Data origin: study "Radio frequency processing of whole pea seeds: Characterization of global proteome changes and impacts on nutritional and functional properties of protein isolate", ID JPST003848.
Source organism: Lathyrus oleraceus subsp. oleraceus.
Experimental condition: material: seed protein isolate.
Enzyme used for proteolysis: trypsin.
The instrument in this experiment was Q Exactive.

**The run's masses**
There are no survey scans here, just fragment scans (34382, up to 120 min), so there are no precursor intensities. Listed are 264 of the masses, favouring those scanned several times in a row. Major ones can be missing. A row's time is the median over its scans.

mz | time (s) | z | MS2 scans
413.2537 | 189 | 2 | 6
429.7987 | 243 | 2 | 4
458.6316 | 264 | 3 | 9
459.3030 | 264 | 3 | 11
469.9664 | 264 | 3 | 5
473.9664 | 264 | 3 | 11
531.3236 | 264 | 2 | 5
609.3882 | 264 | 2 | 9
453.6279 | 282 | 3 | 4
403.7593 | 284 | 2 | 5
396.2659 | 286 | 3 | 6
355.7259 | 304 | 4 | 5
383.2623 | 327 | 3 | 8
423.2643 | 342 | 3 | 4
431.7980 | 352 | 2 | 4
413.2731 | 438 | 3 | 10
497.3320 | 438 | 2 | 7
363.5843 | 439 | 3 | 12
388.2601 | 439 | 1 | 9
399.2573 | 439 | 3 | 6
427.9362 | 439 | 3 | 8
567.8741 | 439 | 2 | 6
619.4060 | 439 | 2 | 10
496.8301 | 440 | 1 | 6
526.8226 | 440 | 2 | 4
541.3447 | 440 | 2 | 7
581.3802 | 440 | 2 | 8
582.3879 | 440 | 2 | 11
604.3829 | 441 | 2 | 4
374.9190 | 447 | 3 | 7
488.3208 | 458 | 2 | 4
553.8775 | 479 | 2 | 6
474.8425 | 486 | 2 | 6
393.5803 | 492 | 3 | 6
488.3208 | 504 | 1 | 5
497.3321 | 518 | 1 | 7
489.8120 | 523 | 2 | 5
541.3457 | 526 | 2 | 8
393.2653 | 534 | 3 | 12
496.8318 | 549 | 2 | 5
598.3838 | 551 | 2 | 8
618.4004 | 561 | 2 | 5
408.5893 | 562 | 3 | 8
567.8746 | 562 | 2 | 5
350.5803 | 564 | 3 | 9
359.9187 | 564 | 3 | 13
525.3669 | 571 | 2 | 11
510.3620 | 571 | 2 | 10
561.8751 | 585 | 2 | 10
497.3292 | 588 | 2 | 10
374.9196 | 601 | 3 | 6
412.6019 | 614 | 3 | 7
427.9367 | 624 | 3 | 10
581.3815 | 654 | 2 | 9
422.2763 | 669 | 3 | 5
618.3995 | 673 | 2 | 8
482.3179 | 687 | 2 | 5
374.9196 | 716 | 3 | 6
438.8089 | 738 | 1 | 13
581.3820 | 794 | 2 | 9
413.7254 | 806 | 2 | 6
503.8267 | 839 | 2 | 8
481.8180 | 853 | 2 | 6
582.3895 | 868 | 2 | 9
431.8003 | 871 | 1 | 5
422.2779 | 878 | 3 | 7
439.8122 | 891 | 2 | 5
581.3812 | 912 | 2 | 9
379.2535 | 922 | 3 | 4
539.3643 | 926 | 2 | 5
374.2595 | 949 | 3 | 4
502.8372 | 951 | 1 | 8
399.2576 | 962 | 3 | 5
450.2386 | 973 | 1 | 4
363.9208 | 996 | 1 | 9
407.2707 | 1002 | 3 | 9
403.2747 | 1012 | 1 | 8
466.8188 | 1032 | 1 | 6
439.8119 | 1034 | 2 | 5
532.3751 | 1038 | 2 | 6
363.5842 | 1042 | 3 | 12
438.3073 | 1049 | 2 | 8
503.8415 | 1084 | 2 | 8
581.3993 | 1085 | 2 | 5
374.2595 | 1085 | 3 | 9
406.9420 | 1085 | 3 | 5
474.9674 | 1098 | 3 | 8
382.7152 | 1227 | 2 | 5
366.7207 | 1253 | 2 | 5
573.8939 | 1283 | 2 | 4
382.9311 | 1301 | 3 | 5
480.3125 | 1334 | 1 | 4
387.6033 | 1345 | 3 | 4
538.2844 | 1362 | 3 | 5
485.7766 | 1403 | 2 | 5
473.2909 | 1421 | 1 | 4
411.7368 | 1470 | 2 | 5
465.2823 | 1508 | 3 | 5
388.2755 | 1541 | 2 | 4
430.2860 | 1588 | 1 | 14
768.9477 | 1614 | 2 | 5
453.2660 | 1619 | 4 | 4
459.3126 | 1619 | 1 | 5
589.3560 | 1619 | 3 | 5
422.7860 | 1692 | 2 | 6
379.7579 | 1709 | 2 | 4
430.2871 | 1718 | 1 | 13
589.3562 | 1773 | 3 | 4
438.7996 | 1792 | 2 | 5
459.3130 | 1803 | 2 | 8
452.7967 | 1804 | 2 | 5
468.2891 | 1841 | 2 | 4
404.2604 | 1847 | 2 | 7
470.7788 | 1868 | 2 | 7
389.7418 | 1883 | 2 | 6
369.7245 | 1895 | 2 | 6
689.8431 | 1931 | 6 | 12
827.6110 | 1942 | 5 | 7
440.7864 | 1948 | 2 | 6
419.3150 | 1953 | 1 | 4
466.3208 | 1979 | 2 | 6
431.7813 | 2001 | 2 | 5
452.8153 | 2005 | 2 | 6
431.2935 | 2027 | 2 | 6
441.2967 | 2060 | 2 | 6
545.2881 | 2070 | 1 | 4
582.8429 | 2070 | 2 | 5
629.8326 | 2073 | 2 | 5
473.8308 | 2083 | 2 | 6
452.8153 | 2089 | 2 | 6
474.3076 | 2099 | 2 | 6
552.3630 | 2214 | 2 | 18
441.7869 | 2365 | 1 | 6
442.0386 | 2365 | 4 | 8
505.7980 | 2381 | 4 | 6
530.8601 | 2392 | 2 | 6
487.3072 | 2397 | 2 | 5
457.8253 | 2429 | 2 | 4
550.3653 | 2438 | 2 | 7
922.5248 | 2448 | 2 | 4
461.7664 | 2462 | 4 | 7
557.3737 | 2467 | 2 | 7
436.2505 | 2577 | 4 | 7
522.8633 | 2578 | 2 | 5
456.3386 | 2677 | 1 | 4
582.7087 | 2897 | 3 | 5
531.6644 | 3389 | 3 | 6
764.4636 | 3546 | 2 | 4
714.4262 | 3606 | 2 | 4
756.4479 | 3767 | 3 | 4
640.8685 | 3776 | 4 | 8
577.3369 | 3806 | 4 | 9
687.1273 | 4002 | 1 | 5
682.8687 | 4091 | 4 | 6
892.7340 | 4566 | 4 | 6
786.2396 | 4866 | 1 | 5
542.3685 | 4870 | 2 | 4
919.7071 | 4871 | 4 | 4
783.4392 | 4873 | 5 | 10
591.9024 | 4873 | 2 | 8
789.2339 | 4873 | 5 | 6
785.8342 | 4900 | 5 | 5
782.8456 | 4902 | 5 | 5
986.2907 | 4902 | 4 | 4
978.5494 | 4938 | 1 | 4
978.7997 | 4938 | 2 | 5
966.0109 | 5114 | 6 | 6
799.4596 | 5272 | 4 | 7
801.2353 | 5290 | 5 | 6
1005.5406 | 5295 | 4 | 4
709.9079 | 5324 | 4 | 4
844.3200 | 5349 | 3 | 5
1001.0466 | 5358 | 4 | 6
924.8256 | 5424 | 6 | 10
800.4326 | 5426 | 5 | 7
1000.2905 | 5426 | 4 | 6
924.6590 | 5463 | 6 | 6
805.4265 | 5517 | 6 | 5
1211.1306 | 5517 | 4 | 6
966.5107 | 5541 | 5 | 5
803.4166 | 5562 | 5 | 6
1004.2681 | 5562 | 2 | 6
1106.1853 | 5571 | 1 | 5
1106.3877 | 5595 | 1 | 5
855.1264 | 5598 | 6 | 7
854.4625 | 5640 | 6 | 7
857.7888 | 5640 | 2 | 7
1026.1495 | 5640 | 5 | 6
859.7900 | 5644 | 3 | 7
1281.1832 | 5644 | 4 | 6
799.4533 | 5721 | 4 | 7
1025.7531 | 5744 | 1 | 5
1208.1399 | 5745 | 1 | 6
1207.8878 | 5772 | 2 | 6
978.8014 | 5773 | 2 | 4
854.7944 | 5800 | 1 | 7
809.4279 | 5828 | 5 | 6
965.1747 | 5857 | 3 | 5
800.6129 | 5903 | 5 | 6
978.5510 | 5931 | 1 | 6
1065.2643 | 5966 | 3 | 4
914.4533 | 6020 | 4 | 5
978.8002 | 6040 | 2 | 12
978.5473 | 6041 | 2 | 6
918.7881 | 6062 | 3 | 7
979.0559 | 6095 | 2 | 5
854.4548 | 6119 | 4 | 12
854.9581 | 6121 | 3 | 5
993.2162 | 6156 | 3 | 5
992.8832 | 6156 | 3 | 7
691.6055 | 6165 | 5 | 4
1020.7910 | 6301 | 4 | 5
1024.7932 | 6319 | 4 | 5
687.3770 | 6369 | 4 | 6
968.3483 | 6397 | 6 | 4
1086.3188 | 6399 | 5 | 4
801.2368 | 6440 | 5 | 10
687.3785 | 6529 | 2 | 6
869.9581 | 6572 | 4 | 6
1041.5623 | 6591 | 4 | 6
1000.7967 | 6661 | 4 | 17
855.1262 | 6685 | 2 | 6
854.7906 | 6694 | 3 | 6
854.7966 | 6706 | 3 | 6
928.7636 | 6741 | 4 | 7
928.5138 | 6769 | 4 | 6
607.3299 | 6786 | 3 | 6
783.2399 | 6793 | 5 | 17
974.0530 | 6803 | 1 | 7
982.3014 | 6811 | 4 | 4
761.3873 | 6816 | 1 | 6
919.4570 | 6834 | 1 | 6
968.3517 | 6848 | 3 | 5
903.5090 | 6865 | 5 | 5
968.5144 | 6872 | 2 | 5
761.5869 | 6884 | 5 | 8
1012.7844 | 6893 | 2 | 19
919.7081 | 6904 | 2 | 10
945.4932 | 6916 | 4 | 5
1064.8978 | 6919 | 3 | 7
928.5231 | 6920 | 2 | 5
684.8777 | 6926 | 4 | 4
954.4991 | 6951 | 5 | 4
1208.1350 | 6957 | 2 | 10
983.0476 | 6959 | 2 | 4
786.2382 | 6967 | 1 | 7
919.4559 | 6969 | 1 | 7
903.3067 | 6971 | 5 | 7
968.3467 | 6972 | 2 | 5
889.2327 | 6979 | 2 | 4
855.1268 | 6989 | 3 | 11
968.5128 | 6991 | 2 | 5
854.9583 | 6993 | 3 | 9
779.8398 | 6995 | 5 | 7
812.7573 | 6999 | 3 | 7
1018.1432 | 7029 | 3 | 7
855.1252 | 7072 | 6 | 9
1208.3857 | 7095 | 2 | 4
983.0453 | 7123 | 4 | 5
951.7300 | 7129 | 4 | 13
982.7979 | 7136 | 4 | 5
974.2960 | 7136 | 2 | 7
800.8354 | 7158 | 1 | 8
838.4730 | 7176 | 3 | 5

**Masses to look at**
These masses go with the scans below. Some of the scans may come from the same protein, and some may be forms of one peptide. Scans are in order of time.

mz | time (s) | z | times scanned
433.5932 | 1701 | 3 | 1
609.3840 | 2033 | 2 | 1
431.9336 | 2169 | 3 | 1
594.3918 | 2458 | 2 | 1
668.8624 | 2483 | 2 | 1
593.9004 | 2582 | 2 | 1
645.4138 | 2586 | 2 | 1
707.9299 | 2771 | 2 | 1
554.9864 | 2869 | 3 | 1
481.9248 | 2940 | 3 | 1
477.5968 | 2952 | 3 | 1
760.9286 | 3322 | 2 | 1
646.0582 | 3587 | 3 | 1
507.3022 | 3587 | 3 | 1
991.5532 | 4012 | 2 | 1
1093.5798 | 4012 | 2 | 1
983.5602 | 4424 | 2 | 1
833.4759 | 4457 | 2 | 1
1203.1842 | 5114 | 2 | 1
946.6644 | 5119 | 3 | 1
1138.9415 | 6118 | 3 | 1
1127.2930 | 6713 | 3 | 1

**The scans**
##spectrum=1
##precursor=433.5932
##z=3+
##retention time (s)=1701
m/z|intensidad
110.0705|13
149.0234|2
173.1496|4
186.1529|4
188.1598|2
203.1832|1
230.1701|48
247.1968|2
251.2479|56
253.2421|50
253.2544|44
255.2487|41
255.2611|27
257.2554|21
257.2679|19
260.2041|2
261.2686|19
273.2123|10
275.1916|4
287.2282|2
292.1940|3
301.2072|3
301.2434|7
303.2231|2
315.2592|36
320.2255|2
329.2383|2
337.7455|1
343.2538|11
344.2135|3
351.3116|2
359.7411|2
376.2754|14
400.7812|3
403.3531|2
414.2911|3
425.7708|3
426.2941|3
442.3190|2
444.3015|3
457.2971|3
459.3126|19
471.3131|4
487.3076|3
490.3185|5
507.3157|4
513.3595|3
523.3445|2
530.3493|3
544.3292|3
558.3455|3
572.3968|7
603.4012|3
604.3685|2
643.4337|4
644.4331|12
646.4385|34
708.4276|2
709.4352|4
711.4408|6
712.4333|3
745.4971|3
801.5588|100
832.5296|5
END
Peak annotations:
| m/z | ion |
|---|---|
| 376.2754 | y1 |
| 507.3157 | y2 |
| 604.3685 | y3 |
| 301.2072 | b1 |
| 414.2911 | b2 |
| 471.3131 | b3 |
| 558.3455 | b4 |
| 273.2123 | a1 |
| 530.3493 | a4 |
| 110.0705 | imm H |
| 230.1701 | whole tag |
Best hit: (tmt)-ALGSHPMK(tmt) [85%]
Protein: 4-hydroxy-4-methyl-2-oxoglutarate aldolase (KIW84_033423, A0A9D4XWV6)

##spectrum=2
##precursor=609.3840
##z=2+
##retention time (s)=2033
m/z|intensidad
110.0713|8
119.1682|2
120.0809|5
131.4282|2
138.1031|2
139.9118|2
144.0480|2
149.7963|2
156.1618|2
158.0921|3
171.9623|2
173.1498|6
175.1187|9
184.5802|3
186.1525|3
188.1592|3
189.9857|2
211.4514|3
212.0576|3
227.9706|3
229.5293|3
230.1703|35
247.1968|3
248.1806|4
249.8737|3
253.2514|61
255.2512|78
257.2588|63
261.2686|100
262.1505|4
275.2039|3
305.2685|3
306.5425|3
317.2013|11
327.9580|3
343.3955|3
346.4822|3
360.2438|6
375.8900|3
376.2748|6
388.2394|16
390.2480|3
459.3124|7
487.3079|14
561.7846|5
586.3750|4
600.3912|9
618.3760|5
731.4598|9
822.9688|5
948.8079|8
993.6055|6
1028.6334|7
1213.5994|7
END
Peak annotations:
| m/z | ion |
|---|---|
| 376.2748 | y1 |
| 618.3760 | y3 |
| 731.4598 | y4 |
| 317.2013 | b1 |
| 388.2394 | b2 |
| 487.3079 | b3 |
| 600.3912 | b4 |
| 360.2438 | a2 |
| 459.3124 | a3 |
| 230.1703 | whole tag |
Best hit: (tmt)-SAVLQNK(tmt) [90%]
Protein: Beta-D-xylosidase 7 (KIW84_022300, A0A9D5B6G5)

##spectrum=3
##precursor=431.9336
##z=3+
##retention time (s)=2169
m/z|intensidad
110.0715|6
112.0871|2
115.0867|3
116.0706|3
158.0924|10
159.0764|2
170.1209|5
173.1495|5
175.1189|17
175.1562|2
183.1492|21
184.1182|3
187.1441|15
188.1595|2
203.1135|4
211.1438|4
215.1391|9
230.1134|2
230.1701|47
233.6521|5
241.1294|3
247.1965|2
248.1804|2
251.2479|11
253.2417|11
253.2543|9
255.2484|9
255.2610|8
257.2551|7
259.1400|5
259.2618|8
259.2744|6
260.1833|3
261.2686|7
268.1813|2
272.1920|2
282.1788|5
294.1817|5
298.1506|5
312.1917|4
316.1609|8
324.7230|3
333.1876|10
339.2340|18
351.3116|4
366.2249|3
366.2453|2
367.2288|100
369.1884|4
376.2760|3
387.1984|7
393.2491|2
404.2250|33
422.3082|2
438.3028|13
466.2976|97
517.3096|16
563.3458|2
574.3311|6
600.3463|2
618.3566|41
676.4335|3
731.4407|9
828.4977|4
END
Peak annotations:
| m/z | ion |
|---|---|
| 175.1189 | y1 |
| 333.1876 | y3 |
| 404.2250 | y4 |
| 517.3096 | y5 |
| 618.3566 | y6 |
| 731.4407 | y7 |
| 366.2249 | y7^2+ |
| 828.4977 | y8 |
| 367.2288 | b1 |
| 184.1182 | b1^2+ |
| 466.2976 | b2 |
| 233.6521 | b2^2+ |
| 563.3458 | b3 |
| 282.1788 | b3^2+ |
| 676.4335 | b4 |
| 158.0924 | y1-17 |
| 259.1400 | y2-17 |
| 316.1609 | y3-17 |
| 387.1984 | y4-17 |
| 600.3463 | y6-18 |
| 339.2340 | a1 |
| 438.3028 | a2 |
| 159.0764 | internal GT |
| 183.1492 | internal PI-28 |
| 187.1441 | internal IT-28 |
| 211.1438 | internal PI |
| 215.1391 | internal IT |
| 230.1134 | internal AGT |
| 294.1817 | internal PIT-18 |
| 312.1917 | internal PIT |
| 110.0715 | imm H |
| 112.0871 | imm R-17 |
| 230.1701 | whole tag |
Best hit: (tmt)-HVPITIAGTR [99%]
Protein: 4-hydroxy-4-methyl-2-oxoglutarate aldolase (KIW84_033423, A0A9D4XWV6)

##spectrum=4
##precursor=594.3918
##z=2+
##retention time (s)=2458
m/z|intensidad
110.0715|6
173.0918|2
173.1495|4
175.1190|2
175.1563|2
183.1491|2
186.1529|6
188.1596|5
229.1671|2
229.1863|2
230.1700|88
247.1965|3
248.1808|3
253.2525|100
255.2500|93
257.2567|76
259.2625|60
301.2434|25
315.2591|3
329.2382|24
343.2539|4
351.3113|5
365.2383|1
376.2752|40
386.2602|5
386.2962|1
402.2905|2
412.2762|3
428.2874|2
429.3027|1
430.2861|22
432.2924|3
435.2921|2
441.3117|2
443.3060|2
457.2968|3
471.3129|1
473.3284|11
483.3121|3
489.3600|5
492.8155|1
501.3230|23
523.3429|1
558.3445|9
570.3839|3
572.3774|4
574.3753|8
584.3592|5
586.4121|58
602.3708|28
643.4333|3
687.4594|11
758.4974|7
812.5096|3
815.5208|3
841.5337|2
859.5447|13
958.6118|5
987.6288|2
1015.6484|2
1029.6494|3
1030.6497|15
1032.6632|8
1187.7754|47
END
Peak annotations:
| m/z | ion |
|---|---|
| 376.2752 | y1 |
| 489.3600 | y2 |
| 586.4121 | y3 |
| 687.4594 | y4 |
| 758.4974 | y5 |
| 859.5447 | y6 |
| 329.2382 | b1 |
| 430.2861 | b2 |
| 501.3230 | b3 |
| 602.3708 | b4 |
| 812.5096 | b6 |
| 841.5337 | y6-18 |
| 412.2762 | b2-18 |
| 483.3121 | b3-18 |
| 584.3592 | b4-18 |
| 301.2434 | a1 |
| 402.2905 | a2 |
| 473.3284 | a3 |
| 574.3753 | a4 |
| 1187.7754 | precursor |
| 230.1700 | whole tag |
Best hit: (tmt)-VTATPIK(tmt) [99%]
Protein: NAP1- protein 2 (KIW84_055491, A0A9D5AJU2)

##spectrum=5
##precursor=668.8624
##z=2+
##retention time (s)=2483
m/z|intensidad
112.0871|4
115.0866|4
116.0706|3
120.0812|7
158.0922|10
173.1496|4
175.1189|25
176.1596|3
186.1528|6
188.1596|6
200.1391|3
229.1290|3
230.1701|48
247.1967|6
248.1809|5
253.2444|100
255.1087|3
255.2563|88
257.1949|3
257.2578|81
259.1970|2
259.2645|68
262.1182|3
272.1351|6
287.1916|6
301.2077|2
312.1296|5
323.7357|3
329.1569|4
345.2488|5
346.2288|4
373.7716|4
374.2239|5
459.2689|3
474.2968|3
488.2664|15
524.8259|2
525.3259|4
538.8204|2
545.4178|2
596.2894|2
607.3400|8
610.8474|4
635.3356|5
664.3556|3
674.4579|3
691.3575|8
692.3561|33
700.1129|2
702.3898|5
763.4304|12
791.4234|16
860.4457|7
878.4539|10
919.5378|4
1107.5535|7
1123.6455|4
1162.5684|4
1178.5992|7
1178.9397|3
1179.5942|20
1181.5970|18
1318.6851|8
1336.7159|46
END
Peak annotations:
| m/z | ion |
|---|---|
| 175.1189 | y1 |
| 459.2689 | y4 |
| 702.3898 | y7 |
| 287.1916 | b1 |
| 374.2239 | b2 |
| 488.2664 | b3 |
| 635.3356 | b4 |
| 692.3561 | b5 |
| 791.4234 | b6 |
| 878.4539 | b7 |
| 158.0922 | y1-17 |
| 272.1351 | y2-17 |
| 329.1569 | y3-17 |
| 860.4457 | b7-18 |
| 259.1970 | a1 |
| 346.2288 | a2 |
| 607.3400 | a4 |
| 763.4304 | a6 |
| 1336.7159 | precursor |
| 112.0871 | imm R-17 |
| 120.0812 | imm F |
| 230.1701 | whole tag |
Best hit: (tmt)-GSNFGVSIGNR [99%]
Protein: 3-cyanoalanine hydratase (KIW84_074379, A0A9D4VSN1)

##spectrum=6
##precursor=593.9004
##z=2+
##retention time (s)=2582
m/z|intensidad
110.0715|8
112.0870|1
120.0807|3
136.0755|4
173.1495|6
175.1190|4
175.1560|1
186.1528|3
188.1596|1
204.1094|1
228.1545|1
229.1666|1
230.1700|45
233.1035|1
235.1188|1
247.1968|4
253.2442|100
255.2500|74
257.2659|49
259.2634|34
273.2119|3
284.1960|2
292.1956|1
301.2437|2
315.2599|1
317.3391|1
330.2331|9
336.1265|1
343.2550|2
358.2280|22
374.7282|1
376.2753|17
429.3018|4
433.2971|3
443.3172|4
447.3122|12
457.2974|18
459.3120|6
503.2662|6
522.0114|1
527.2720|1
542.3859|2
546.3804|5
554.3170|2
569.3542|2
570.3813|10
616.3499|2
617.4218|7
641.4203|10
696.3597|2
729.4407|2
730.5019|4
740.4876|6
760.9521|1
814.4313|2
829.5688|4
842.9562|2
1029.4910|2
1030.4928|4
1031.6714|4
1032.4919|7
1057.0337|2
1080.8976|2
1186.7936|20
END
Peak annotations:
| m/z | ion |
|---|---|
| 376.2753 | y1 |
| 447.3122 | y2 |
| 546.3804 | y3 |
| 617.4218 | y4 |
| 730.5019 | y5 |
| 829.5688 | y6 |
| 358.2280 | b1 |
| 457.2974 | b2 |
| 570.3813 | b3 |
| 641.4203 | b4 |
| 740.4876 | b5 |
| 330.2331 | a1 |
| 429.3018 | a2 |
| 542.3859 | a3 |
| 1186.7936 | precursor |
| 284.1960 | internal VIA |
| 230.1700 | whole tag |
Best hit: (tmt)-QVIAVAK(tmt) [99%]
Protein: Developmentally-regulated GTP-binding protein 2 (KIW84_045752, A0A9D4XNY0)

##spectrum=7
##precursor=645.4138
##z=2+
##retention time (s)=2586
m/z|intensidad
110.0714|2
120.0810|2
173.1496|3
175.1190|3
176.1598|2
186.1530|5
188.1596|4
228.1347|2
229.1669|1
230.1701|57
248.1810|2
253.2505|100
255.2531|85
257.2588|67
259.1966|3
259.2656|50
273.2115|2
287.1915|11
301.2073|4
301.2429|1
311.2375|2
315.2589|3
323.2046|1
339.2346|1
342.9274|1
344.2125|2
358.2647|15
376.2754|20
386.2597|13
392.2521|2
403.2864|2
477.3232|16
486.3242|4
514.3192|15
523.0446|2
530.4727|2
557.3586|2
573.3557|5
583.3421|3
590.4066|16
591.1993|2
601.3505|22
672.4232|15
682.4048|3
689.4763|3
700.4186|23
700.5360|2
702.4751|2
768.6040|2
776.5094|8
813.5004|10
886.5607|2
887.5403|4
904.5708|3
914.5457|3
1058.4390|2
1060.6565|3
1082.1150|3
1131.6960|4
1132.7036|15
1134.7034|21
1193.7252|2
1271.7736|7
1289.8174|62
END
Peak annotations:
| m/z | ion |
|---|---|
| 376.2754 | y1 |
| 477.3232 | y2 |
| 590.4066 | y3 |
| 689.4763 | y4 |
| 776.5094 | y5 |
| 904.5708 | y6 |
| 287.1915 | b1 |
| 386.2597 | b2 |
| 514.3192 | b3 |
| 601.3505 | b4 |
| 700.4186 | b5 |
| 813.5004 | b6 |
| 914.5457 | b7 |
| 886.5607 | y6-18 |
| 887.5403 | y6-17 |
| 583.3421 | b4-18 |
| 682.4048 | b5-18 |
| 259.1966 | a1 |
| 358.2647 | a2 |
| 486.3242 | a3 |
| 573.3557 | a4 |
| 672.4232 | a5 |
| 1289.8174 | precursor |
| 230.1701 | whole tag |
Best hit: (tmt)-GVQSVITK(tmt) [99%]
Protein: phosphopyruvate hydratase (KIW84_020109, A0A9D4Y9L9)

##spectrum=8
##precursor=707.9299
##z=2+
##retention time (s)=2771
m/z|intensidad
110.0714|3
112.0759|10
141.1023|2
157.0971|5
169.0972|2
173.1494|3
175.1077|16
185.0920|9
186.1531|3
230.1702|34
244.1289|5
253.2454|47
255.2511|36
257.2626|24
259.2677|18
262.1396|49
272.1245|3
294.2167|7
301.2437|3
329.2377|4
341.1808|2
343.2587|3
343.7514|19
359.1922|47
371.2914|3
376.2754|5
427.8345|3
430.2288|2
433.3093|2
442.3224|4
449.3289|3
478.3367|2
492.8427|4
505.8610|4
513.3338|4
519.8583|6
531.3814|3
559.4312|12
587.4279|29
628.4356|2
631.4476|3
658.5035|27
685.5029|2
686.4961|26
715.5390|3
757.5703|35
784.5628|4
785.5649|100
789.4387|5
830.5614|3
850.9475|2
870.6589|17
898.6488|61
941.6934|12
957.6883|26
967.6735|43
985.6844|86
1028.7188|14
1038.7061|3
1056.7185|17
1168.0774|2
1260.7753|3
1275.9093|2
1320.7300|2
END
Peak annotations:
| m/z | ion |
|---|---|
| 376.2754 | y1 |
| 513.3338 | y2 |
| 329.2377 | b1 |
| 442.3224 | b2 |
| 789.4387 | b5 |
| 301.2437 | a1 |
| 110.0714 | imm H |
| 230.1702 | whole tag |
Best hit: (tmt)-VLMESIHK(tmt) [90%]
Protein: Ribosomal protein L19 (KIW84_030949, A0A9D4XQP2)

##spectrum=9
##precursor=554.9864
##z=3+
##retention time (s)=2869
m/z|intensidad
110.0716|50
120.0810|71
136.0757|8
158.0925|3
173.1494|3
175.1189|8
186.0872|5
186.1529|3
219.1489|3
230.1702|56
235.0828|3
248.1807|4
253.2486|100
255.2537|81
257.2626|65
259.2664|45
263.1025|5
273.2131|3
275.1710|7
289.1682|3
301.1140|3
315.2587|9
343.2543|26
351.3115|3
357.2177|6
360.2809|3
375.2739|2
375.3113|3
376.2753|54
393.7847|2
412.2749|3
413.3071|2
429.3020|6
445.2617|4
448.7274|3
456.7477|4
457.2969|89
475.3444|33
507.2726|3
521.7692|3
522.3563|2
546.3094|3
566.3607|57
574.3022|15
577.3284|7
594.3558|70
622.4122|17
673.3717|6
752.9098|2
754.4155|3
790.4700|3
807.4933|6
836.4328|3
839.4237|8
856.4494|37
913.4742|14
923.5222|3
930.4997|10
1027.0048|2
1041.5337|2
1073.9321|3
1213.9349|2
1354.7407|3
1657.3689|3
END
Peak annotations:
| m/z | ion |
|---|---|
| 376.2753 | y1 |
| 475.3444 | y2 |
| 622.4122 | y3 |
| 807.4933 | y5 |
| 343.2543 | b1 |
| 457.2969 | b2 |
| 594.3558 | b3 |
| 856.4494 | b5 |
| 913.4742 | b6 |
| 1041.5337 | b7 |
| 790.4700 | y5-17 |
| 577.3284 | b3-17 |
| 289.1682 | b3-17^2+ |
| 839.4237 | b5-17 |
| 448.7274 | b6-17^2+ |
| 315.2587 | a1 |
| 429.3020 | a2 |
| 566.3607 | a3 |
| 158.0925 | internal GQ-28 |
| 186.0872 | internal GQ |
| 263.1025 | internal FD |
| 301.1140 | internal DGQ |
| 110.0716 | imm H |
| 120.0810 | imm F |
| 230.1702 | whole tag |
Best hit: (tmt)-LNHFDGQFVK(tmt) [99%]
Protein: Protein disulfide-isomerase (KIW84_076133, A0A9D4VVN5)

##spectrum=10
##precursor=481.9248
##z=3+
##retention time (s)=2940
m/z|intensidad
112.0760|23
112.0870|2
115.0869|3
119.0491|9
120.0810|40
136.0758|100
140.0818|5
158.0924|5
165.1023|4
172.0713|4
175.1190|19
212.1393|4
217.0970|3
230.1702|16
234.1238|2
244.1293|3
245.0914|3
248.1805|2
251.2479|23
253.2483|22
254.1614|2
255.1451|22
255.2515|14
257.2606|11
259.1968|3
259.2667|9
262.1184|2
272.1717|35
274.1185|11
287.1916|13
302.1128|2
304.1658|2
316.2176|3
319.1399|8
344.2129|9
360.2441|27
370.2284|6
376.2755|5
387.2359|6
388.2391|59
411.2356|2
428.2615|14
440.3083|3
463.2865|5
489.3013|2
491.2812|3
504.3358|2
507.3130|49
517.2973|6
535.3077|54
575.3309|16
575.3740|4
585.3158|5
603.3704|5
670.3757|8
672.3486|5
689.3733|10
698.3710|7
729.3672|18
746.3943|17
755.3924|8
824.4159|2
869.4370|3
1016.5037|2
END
Peak annotations: no assignments
Best hit: unassigned

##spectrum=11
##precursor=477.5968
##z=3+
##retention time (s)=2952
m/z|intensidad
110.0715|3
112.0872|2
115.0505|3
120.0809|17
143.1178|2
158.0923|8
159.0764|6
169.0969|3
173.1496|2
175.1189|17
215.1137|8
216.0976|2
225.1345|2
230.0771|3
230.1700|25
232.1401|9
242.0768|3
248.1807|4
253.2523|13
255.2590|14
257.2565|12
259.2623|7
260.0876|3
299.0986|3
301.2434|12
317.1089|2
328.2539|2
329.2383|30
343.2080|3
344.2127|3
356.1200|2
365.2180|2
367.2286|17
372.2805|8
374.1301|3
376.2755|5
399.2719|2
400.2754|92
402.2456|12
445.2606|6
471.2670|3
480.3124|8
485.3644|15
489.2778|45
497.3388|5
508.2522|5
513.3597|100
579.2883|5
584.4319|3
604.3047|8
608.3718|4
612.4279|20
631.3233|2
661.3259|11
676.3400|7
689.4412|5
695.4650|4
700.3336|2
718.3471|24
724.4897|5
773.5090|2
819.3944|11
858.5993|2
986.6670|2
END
Peak annotations:
| m/z | ion |
|---|---|
| 175.1189 | y1 |
| 508.2522 | y4 |
| 579.2883 | y5 |
| 676.3400 | y6 |
| 367.2286 | b1 |
| 480.3124 | b2 |
| 608.3718 | b3 |
| 158.0923 | y1-17 |
| 110.0715 | imm H |
| 112.0872 | imm R-17 |
| 120.0809 | imm F |
| 230.1700 | whole tag |
Best hit: (tmt)-HLQFPAFADR [90%]
Protein: Isocitrate dehydrogenase (NAD(+)) idh1 (KIW84_043148, A0A9D5ANQ3)
Likely also present: (tmt)-VALVTGGDSGIGR [z=3] - y2 232.1401, b2 400.2754, y4 402.2456, y5 489.2778, b3 513.3597, y6 604.3047, b4 612.4279, y7 661.3259, y8 718.3471, y9 819.3944

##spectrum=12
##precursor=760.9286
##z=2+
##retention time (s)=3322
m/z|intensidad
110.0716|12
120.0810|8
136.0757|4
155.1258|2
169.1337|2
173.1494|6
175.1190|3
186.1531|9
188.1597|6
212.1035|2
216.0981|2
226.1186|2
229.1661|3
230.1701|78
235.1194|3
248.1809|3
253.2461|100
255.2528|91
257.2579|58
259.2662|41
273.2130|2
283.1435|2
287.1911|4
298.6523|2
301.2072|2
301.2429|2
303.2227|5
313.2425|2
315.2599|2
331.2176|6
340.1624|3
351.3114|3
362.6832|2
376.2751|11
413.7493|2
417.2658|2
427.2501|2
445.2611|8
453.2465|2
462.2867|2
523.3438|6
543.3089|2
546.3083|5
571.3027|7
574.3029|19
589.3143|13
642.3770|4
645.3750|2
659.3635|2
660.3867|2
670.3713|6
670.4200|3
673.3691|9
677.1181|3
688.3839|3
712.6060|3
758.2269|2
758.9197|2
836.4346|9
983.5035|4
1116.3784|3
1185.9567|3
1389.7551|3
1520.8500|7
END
Peak annotations: no assignments
Best hit: no reliable match

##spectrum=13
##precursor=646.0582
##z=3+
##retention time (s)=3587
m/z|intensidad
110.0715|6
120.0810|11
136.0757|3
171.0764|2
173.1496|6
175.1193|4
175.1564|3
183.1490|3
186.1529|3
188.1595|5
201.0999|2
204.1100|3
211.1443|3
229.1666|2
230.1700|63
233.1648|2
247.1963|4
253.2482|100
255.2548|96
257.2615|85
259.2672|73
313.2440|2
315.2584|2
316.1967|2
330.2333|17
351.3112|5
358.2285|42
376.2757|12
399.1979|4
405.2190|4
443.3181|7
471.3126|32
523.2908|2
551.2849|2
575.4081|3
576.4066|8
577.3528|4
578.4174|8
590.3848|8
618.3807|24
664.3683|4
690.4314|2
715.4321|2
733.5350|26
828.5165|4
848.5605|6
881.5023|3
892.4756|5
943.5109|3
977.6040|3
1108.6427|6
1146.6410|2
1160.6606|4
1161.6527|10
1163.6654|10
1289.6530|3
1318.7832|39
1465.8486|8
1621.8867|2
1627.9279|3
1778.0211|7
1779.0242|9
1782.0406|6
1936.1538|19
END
Peak annotations:
| m/z | ion |
|---|---|
| 376.2757 | y1 |
| 733.5350 | y2 |
| 848.5605 | y3 |
| 977.6040 | y4 |
| 1108.6427 | y5 |
| 1318.7832 | y7 |
| 1465.8486 | y8 |
| 358.2285 | b1 |
| 471.3126 | b2 |
| 618.3807 | b3 |
| 715.4321 | b4 |
| 828.5165 | b5 |
| 330.2333 | a1 |
| 443.3181 | a2 |
| 590.3848 | a3 |
| 1936.1538 | precursor |
| 943.5109 | internal PLMEDK(tmt) |
| 120.0810 | imm F |
| 230.1700 | whole tag |
Best hit: (tmt)-QLFPLMEDK(tmt)K(tmt) [99%]
Protein: O-fucosyltransferase family protein (KIW84_022988, A0A9D4YDU1)

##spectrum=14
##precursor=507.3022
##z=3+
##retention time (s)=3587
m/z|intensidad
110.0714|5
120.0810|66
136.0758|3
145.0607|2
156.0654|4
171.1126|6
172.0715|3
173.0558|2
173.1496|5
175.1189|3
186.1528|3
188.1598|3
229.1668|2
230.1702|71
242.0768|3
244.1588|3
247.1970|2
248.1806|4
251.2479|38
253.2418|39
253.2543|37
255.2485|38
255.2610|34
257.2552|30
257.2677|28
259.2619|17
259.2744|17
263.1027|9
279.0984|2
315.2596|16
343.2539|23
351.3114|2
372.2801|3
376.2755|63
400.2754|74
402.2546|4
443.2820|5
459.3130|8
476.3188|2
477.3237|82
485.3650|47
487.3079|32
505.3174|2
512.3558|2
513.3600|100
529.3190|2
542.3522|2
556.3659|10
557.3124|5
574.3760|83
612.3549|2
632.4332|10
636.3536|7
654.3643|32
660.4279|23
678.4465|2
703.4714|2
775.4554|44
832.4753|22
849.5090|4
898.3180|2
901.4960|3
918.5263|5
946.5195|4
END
Peak annotations:
| m/z | ion |
|---|---|
| 376.2755 | y1 |
| 477.3237 | y2 |
| 574.3760 | y3 |
| 343.2539 | b1 |
| 400.2754 | b2 |
| 513.3600 | b3 |
| 660.4279 | b4 |
| 775.4554 | b5 |
| 832.4753 | b6 |
| 946.5195 | b7 |
| 459.3130 | y2-18 |
| 556.3659 | y3-18 |
| 315.2596 | a1 |
| 372.2801 | a2 |
| 485.3650 | a3 |
| 632.4332 | a4 |
| 918.5263 | a7 |
| 145.0607 | internal DG-28 |
| 171.1126 | internal GL |
| 172.0715 | internal GN |
| 173.0558 | internal DG |
| 263.1027 | internal FD |
| 120.0810 | imm F |
| 230.1702 | whole tag |
Best hit: (tmt)-LGLFDGNPTK(tmt) [99%]
Protein: Beta-D-xylosidase 7 (KIW84_022300, A0A9D5B6G5)

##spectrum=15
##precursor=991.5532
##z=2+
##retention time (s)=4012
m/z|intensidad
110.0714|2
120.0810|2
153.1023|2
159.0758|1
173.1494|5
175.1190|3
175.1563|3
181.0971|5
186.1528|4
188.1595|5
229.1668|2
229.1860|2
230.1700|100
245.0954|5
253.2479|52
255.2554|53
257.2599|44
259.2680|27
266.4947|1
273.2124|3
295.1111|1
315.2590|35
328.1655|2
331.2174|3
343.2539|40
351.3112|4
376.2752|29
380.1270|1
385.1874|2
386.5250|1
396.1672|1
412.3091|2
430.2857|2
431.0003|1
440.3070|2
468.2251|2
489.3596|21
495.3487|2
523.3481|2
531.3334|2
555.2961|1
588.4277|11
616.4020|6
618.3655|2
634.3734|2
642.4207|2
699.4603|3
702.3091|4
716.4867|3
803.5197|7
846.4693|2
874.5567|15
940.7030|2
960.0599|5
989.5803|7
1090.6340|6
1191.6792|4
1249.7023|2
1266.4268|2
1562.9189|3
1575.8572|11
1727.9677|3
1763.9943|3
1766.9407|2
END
Peak annotations:
| m/z | ion |
|---|---|
| 376.2752 | y1 |
| 489.3596 | y2 |
| 588.4277 | y3 |
| 716.4867 | y4 |
| 803.5197 | y5 |
| 874.5567 | y6 |
| 989.5803 | y7 |
| 1090.6340 | y8 |
| 1191.6792 | y9 |
| 343.2539 | b1 |
| 440.3070 | b2 |
| 699.4603 | y4-17 |
| 1575.8572 | y13-64 |
| 523.3481 | b3-64 |
| 315.2590 | a1 |
| 412.3091 | a2 |
| 120.0810 | imm F |
| 230.1700 | whole tag |
Best hit: (tmt)-LPM(ox)FGTTDASQVLK(tmt) [99%]
Protein: Ribulose bisphosphate carboxylase small subunit, chloroplastic 3 (RBCS.3A, P07689) (or a close relative)

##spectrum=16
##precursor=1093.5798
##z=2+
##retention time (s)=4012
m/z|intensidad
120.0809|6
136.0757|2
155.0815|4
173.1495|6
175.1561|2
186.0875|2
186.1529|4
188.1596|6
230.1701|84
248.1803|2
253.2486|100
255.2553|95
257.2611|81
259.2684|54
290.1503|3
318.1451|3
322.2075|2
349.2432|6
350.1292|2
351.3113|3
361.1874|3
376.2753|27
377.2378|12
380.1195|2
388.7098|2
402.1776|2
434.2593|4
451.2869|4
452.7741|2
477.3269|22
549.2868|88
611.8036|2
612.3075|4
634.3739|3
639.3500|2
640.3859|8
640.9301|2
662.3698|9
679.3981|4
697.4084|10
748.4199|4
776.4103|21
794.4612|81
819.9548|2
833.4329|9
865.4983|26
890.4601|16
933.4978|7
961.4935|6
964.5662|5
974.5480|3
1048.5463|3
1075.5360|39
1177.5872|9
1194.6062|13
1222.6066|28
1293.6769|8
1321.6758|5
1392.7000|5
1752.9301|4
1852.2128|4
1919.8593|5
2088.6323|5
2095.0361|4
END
Peak annotations:
| m/z | ion |
|---|---|
| 376.2753 | y1 |
| 477.3269 | y2 |
| 640.3859 | y3 |
| 697.4084 | y4 |
| 794.4612 | y5 |
| 865.4983 | y6 |
| 964.5662 | y7 |
| 377.2378 | b1 |
| 434.2593 | b2 |
| 549.2868 | b3 |
| 662.3698 | b4 |
| 776.4103 | b5 |
| 833.4329 | b6 |
| 890.4601 | b7 |
| 961.4935 | b8 |
| 1075.5360 | b9 |
| 1222.6066 | b10 |
| 1321.6758 | b11 |
| 1392.7000 | b12 |
| 679.3981 | y4-18 |
| 349.2432 | a1 |
| 634.3739 | a4 |
| 748.4199 | a5 |
| 933.4978 | a8 |
| 1194.6062 | a10 |
| 1293.6769 | a11 |
| 155.0815 | internal PG |
| 186.0875 | internal AN |
| 318.1451 | internal PGY |
| 361.1874 | internal NFV |
| 120.0809 | imm F |
| 136.0757 | imm Y |
| 230.1701 | whole tag |
Best hit: (tmt)-FGDLNGGANFVAPGYTK(tmt) [90%]
Protein: Probable aquaporin PIP-type 7a (TRG-31, P25794)

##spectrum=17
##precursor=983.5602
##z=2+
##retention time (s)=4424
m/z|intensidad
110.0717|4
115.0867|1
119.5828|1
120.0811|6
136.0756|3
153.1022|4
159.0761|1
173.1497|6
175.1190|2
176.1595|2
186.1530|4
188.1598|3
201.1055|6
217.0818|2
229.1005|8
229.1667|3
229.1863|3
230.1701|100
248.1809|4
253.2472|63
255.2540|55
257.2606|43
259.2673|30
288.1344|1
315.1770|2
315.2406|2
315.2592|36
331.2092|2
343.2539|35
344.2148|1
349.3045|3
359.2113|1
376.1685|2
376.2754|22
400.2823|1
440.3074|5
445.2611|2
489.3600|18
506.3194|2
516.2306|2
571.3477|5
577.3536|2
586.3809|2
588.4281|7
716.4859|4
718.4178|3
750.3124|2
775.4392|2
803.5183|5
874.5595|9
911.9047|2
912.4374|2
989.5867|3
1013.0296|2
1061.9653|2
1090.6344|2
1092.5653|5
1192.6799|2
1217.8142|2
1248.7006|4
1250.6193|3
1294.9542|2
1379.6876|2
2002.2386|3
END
Compared with scan 15, this peptide measures about 15.99 Da lighter. Shared peaks include that scan's y1, y2, y3, y4, y5, y6, y7 and y8.
Peak annotations:
| m/z | ion |
|---|---|
| 376.2754 | y1 |
| 489.3600 | y2 |
| 588.4281 | y3 |
| 716.4859 | y4 |
| 803.5183 | y5 |
| 874.5595 | y6 |
| 989.5867 | y7 |
| 1090.6344 | y8 |
| 1248.7006 | y10 |
| 343.2539 | b1 |
| 440.3074 | b2 |
| 571.3477 | b3 |
| 718.4178 | b4 |
| 775.4392 | b5 |
| 1092.5653 | b8 |
| 1250.6193 | b10 |
| 315.2592 | a1 |
| 376.1685 | internal PMF |
| 120.0811 | imm F |
| 230.1701 | whole tag |
Best hit: (tmt)-LPMFGTTDASQVLK(tmt) [99%]
Protein: Ribulose bisphosphate carboxylase small subunit, chloroplastic 3 (RBCS.3A, P07689) (or a close relative)

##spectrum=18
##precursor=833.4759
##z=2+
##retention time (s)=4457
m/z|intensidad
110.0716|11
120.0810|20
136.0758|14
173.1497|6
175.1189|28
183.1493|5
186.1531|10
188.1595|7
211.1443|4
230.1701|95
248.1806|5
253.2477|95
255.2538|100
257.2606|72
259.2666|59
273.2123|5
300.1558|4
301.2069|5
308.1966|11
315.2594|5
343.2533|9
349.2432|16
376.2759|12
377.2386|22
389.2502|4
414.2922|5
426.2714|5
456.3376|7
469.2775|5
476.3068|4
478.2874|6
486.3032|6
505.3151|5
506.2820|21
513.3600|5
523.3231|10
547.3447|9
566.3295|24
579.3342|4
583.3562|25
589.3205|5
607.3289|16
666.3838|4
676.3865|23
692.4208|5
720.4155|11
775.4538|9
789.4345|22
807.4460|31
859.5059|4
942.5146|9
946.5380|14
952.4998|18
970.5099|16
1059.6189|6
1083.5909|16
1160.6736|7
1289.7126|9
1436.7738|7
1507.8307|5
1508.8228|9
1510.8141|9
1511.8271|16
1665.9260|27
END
Peak annotations:
| m/z | ion |
|---|---|
| 175.1189 | y1 |
| 389.2502 | y3 |
| 486.3032 | y4 |
| 583.3562 | y5 |
| 859.5059 | y7 |
| 946.5380 | y8 |
| 1059.6189 | y9 |
| 1160.6736 | y10 |
| 1289.7126 | y11 |
| 377.2386 | b1 |
| 506.2820 | b2 |
| 607.3289 | b3 |
| 720.4155 | b4 |
| 807.4460 | b5 |
| 970.5099 | b6 |
| 1083.5909 | b7 |
| 469.2775 | y4-17 |
| 566.3295 | y5-17 |
| 589.3205 | b3-18 |
| 789.4345 | b5-18 |
| 952.4998 | b6-18 |
| 349.2432 | a1 |
| 478.2874 | a2 |
| 579.3342 | a3 |
| 692.4208 | a4 |
| 942.5146 | a6 |
| 308.1966 | internal LPP |
| 120.0810 | imm F |
| 136.0758 | imm Y |
| 230.1701 | whole tag |
Best hit: (tmt)-FETLSYLPPLTR [99%]
Protein: Ribulose bisphosphate carboxylase small subunit, chloroplastic 3 (RBCS.3A, P07689) (or a close relative)

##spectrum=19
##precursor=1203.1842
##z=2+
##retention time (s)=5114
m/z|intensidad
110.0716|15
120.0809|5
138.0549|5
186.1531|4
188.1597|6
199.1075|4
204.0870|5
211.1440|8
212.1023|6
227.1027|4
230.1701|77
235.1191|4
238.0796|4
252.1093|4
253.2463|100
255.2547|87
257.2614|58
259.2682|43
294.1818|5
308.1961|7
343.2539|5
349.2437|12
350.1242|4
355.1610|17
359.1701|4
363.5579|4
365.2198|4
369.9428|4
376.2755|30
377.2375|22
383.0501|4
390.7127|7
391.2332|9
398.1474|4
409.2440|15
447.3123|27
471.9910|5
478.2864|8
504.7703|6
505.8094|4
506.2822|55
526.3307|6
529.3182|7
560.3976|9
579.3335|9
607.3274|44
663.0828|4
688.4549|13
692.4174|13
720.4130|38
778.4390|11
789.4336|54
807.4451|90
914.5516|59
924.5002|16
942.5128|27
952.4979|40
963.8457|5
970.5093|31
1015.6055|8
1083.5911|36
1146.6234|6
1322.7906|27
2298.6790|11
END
Peak annotations:
| m/z | ion |
|---|---|
| 376.2755 | y1 |
| 447.3123 | y2 |
| 560.3976 | y3 |
| 688.4549 | y4 |
| 914.5516 | y6 |
| 1015.6055 | y7 |
| 1322.7906 | y10 |
| 377.2375 | b1 |
| 506.2822 | b2 |
| 607.3274 | b3 |
| 720.4130 | b4 |
| 807.4451 | b5 |
| 970.5093 | b6 |
| 1083.5911 | b7 |
| 789.4336 | b5-18 |
| 952.4979 | b6-18 |
| 349.2437 | a1 |
| 478.2864 | a2 |
| 579.3335 | a3 |
| 692.4174 | a4 |
| 942.5128 | a6 |
| 199.1075 | internal TP |
| 211.1440 | internal LP |
| 227.1027 | internal PE |
| 308.1961 | internal LPP |
| 355.1610 | internal PEQ |
| 409.2440 | internal PPLT |
| 120.0809 | imm F |
| 230.1701 | whole tag |
Best hit: (tmt)-FETLSYLPPLTPEQLAK(tmt) [90%]
Protein: a variant or close relative of Ribulose bisphosphate carboxylase small subunit, chloroplastic 3 (RBCS.3A, P07689)

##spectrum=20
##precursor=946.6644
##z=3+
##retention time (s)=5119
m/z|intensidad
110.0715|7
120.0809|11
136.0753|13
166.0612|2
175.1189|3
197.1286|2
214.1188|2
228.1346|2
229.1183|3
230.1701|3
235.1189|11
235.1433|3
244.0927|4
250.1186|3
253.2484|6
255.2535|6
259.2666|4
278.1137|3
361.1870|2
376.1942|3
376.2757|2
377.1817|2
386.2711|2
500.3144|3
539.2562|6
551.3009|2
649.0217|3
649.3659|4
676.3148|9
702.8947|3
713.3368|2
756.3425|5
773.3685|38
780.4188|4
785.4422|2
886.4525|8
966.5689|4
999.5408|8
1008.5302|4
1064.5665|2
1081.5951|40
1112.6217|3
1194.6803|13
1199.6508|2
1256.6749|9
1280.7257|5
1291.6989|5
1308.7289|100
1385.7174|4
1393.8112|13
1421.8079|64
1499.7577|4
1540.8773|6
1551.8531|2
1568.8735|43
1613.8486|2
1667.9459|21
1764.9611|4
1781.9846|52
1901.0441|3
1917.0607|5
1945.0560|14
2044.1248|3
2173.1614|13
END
Peak annotations: no assignments
Best hit: no reliable match

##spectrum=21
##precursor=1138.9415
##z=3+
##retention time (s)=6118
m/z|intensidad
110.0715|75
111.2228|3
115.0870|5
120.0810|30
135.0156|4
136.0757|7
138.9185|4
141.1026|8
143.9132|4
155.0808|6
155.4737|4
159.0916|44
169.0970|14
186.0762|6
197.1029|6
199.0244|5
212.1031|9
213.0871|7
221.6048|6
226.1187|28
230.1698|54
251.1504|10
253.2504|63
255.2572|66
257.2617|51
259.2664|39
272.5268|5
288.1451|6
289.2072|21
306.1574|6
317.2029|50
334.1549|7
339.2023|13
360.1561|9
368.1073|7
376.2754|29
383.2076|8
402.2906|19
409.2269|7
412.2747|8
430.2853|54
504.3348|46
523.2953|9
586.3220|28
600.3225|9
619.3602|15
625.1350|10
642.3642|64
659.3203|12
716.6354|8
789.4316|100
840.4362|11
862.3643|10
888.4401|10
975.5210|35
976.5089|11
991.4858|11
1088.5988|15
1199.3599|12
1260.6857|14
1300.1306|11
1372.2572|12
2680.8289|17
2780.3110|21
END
Peak annotations:
| m/z | ion |
|---|---|
| 376.2754 | y1 |
| 504.3348 | y2 |
| 619.3602 | y3 |
| 991.4858 | y6 |
| 317.2029 | b1 |
| 430.2853 | b2 |
| 642.3642 | b4 |
| 789.4316 | b5 |
| 975.5210 | b6 |
| 1088.5988 | b7 |
| 1260.6857 | b9 |
| 600.3225 | y8-18^2+ |
| 412.2747 | b2-18 |
| 289.2072 | a1 |
| 402.2906 | a2 |
| 141.1026 | internal PA-28 |
| 169.0970 | internal PA |
| 213.0871 | internal PD |
| 306.1574 | internal HPA |
| 334.1549 | internal FW |
| 339.2023 | internal PALG |
| 360.1561 | internal PDF |
| 659.3203 | internal PDFWL |
| 110.0715 | imm H |
| 120.0810 | imm F |
| 159.0916 | imm W |
| 230.1698 | whole tag |
Best hit: (tmt)-SIPDFWLTAFLSHPALGDLLNEEDQK(tmt) [90%]
Protein: NAP1- protein 2 (KIW84_055491, A0A9D5AJU2)

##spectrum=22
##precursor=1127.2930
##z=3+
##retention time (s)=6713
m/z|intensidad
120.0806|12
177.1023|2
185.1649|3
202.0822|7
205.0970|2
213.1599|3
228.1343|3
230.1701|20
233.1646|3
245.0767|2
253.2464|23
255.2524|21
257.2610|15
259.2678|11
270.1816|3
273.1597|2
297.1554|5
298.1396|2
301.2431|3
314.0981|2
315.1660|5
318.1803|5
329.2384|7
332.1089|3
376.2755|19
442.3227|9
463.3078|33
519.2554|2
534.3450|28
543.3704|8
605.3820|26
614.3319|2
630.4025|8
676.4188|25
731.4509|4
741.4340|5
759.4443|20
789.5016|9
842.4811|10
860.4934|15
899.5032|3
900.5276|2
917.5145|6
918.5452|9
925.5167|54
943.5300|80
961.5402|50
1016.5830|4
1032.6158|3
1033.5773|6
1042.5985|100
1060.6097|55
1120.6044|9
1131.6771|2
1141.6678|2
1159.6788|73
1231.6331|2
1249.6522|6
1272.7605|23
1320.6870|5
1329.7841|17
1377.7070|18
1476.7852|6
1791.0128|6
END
Peak annotations:
| m/z | ion |
|---|---|
| 376.2755 | y1 |
| 463.3078 | y2 |
| 534.3450 | y3 |
| 605.3820 | y4 |
| 676.4188 | y5 |
| 789.5016 | y6 |
| 918.5452 | y7 |
| 1033.5773 | y8 |
| 1120.6044 | y9 |
| 1249.6522 | y10 |
| 1320.6870 | y11 |
| 1377.7070 | y12 |
| 1476.7852 | y13 |
| 329.2384 | b1 |
| 442.3227 | b2 |
| 543.3704 | b3 |
| 630.4025 | b4 |
| 759.4443 | b5 |
| 860.4934 | b6 |
| 961.5402 | b7 |
| 1060.6097 | b8 |
| 1159.6788 | b9 |
| 1272.7605 | b10 |
| 1329.7841 | b11 |
| 1791.0128 | b15 |
| 900.5276 | y7-18 |
| 1231.6331 | y10-18 |
| 741.4340 | b5-18 |
| 842.4811 | b6-18 |
| 943.5300 | b7-18 |
| 1042.5985 | b8-18 |
| 1141.6678 | b9-18 |
| 301.2431 | a1 |
| 731.4509 | a5 |
| 1032.6158 | a8 |
| 1131.6771 | a9 |
| 177.1023 | internal GF-28 |
| 185.1649 | internal VL-28 |
| 202.0822 | internal NS |
| 205.0970 | internal GF |
| 213.1599 | internal VL |
| 228.1343 | internal LN |
| 245.0767 | internal DE |
| 270.1816 | internal VLG |
| 297.1554 | internal LNS-18 |
| 314.0981 | internal ESD-18 |
| 315.1660 | internal LNS |
| 318.1803 | internal LGF |
| 332.1089 | internal ESD |
| 120.0806 | imm F |
| 230.1701 | whole tag |
Best hit: (tmt)-VLTSETTVVLGFLNSLVGAESDELAAASK(tmt) [99%]
Protein: Protein disulfide-isomerase (KIW84_076133, A0A9D4VVN5)

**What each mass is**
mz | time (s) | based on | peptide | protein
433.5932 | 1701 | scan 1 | (tmt)-ALGSHPMK(tmt) | 4-hydroxy-4-methyl-2-oxoglutarate aldolase (A0A9D4XWV6)
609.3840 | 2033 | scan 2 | (tmt)-SAVLQNK(tmt) | Beta-D-xylosidase 7 (A0A9D5B6G5)
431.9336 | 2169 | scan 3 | (tmt)-HVPITIAGTR | 4-hydroxy-4-methyl-2-oxoglutarate aldolase (A0A9D4XWV6)
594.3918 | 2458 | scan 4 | (tmt)-VTATPIK(tmt) | NAP1- protein 2 (A0A9D5AJU2)
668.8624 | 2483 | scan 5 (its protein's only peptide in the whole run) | (tmt)-GSNFGVSIGNR | 3-cyanoalanine hydratase (A0A9D4VSN1) (rests on one peptide)
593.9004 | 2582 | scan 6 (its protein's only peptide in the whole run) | (tmt)-QVIAVAK(tmt) | Developmentally-regulated GTP-binding protein 2 (A0A9D4XNY0) (rests on one peptide)
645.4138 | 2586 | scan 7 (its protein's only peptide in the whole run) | (tmt)-GVQSVITK(tmt) | phosphopyruvate hydratase (A0A9D4Y9L9) (rests on one peptide)
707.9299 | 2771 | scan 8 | (tmt)-VLMESIHK(tmt) | Ribosomal protein L19 (A0A9D4XQP2)
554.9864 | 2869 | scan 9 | (tmt)-LNHFDGQFVK(tmt) | Protein disulfide-isomerase (A0A9D4VVN5)
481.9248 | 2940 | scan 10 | not assigned | -
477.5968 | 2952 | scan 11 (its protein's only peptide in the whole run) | (tmt)-HLQFPAFADR | Isocitrate dehydrogenase (NAD(+)) idh1 (A0A9D5ANQ3) (rests on one peptide)
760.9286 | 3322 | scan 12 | not assigned | -
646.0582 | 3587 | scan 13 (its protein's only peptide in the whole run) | (tmt)-QLFPLMEDK(tmt)K(tmt) | O-fucosyltransferase family protein (A0A9D4YDU1) (rests on one peptide)
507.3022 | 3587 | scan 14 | (tmt)-LGLFDGNPTK(tmt) | Beta-D-xylosidase 7 (A0A9D5B6G5)
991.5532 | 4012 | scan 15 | (tmt)-LPM(ox)FGTTDASQVLK(tmt) | RBCS.3A (or a close relative)
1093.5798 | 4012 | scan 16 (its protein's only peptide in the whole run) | (tmt)-FGDLNGGANFVAPGYTK(tmt) | TRG-31 (rests on one peptide)
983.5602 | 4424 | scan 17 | (tmt)-LPMFGTTDASQVLK(tmt) | RBCS.3A (or a close relative)
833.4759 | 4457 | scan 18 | (tmt)-FETLSYLPPLTR | RBCS.3A (or a close relative)
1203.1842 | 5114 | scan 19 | (tmt)-FETLSYLPPLTPEQLAK(tmt) | a variant or close relative of RBCS.3A
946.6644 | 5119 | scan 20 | not assigned | -
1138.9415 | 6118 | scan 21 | (tmt)-SIPDFWLTAFLSHPALGDLLNEEDQK(tmt) | NAP1- protein 2 (A0A9D5AJU2)
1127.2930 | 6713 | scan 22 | (tmt)-VLTSETTVVLGFLNSLVGAESDELAAASK(tmt) | Protein disulfide-isomerase (A0A9D4VVN5)

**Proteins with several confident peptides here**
- Scans 1 and 3: 2 peptides of 4-hydroxy-4-methyl-2-oxoglutarate aldolase (KIW84_033423, A0A9D4XWV6). These scans cover residues 117-124 and 134-143 of its 166 residues.
- Scans 2 and 14: 2 peptides of Beta-D-xylosidase 7 (KIW84_022300, A0A9D5B6G5). These scans cover residues 349-355 and 375-384 of its 785 residues.
- Scans 4 and 21: 2 peptides of NAP1- protein 2 (KIW84_055491, A0A9D5AJU2). These scans cover residues 74-99 and 150-156 of its 260 residues.
- Scans 9 and 22: 2 peptides of Protein disulfide-isomerase (KIW84_076133, A0A9D4VVN5). These scans cover residues 220-248 and 288-297 of its 583 residues.
- Scans 15, 17, 18 and 19: 3 peptides of Ribulose bisphosphate carboxylase small subunit, chloroplastic 3 (RBCS.3A, P07689) or of its close relatives.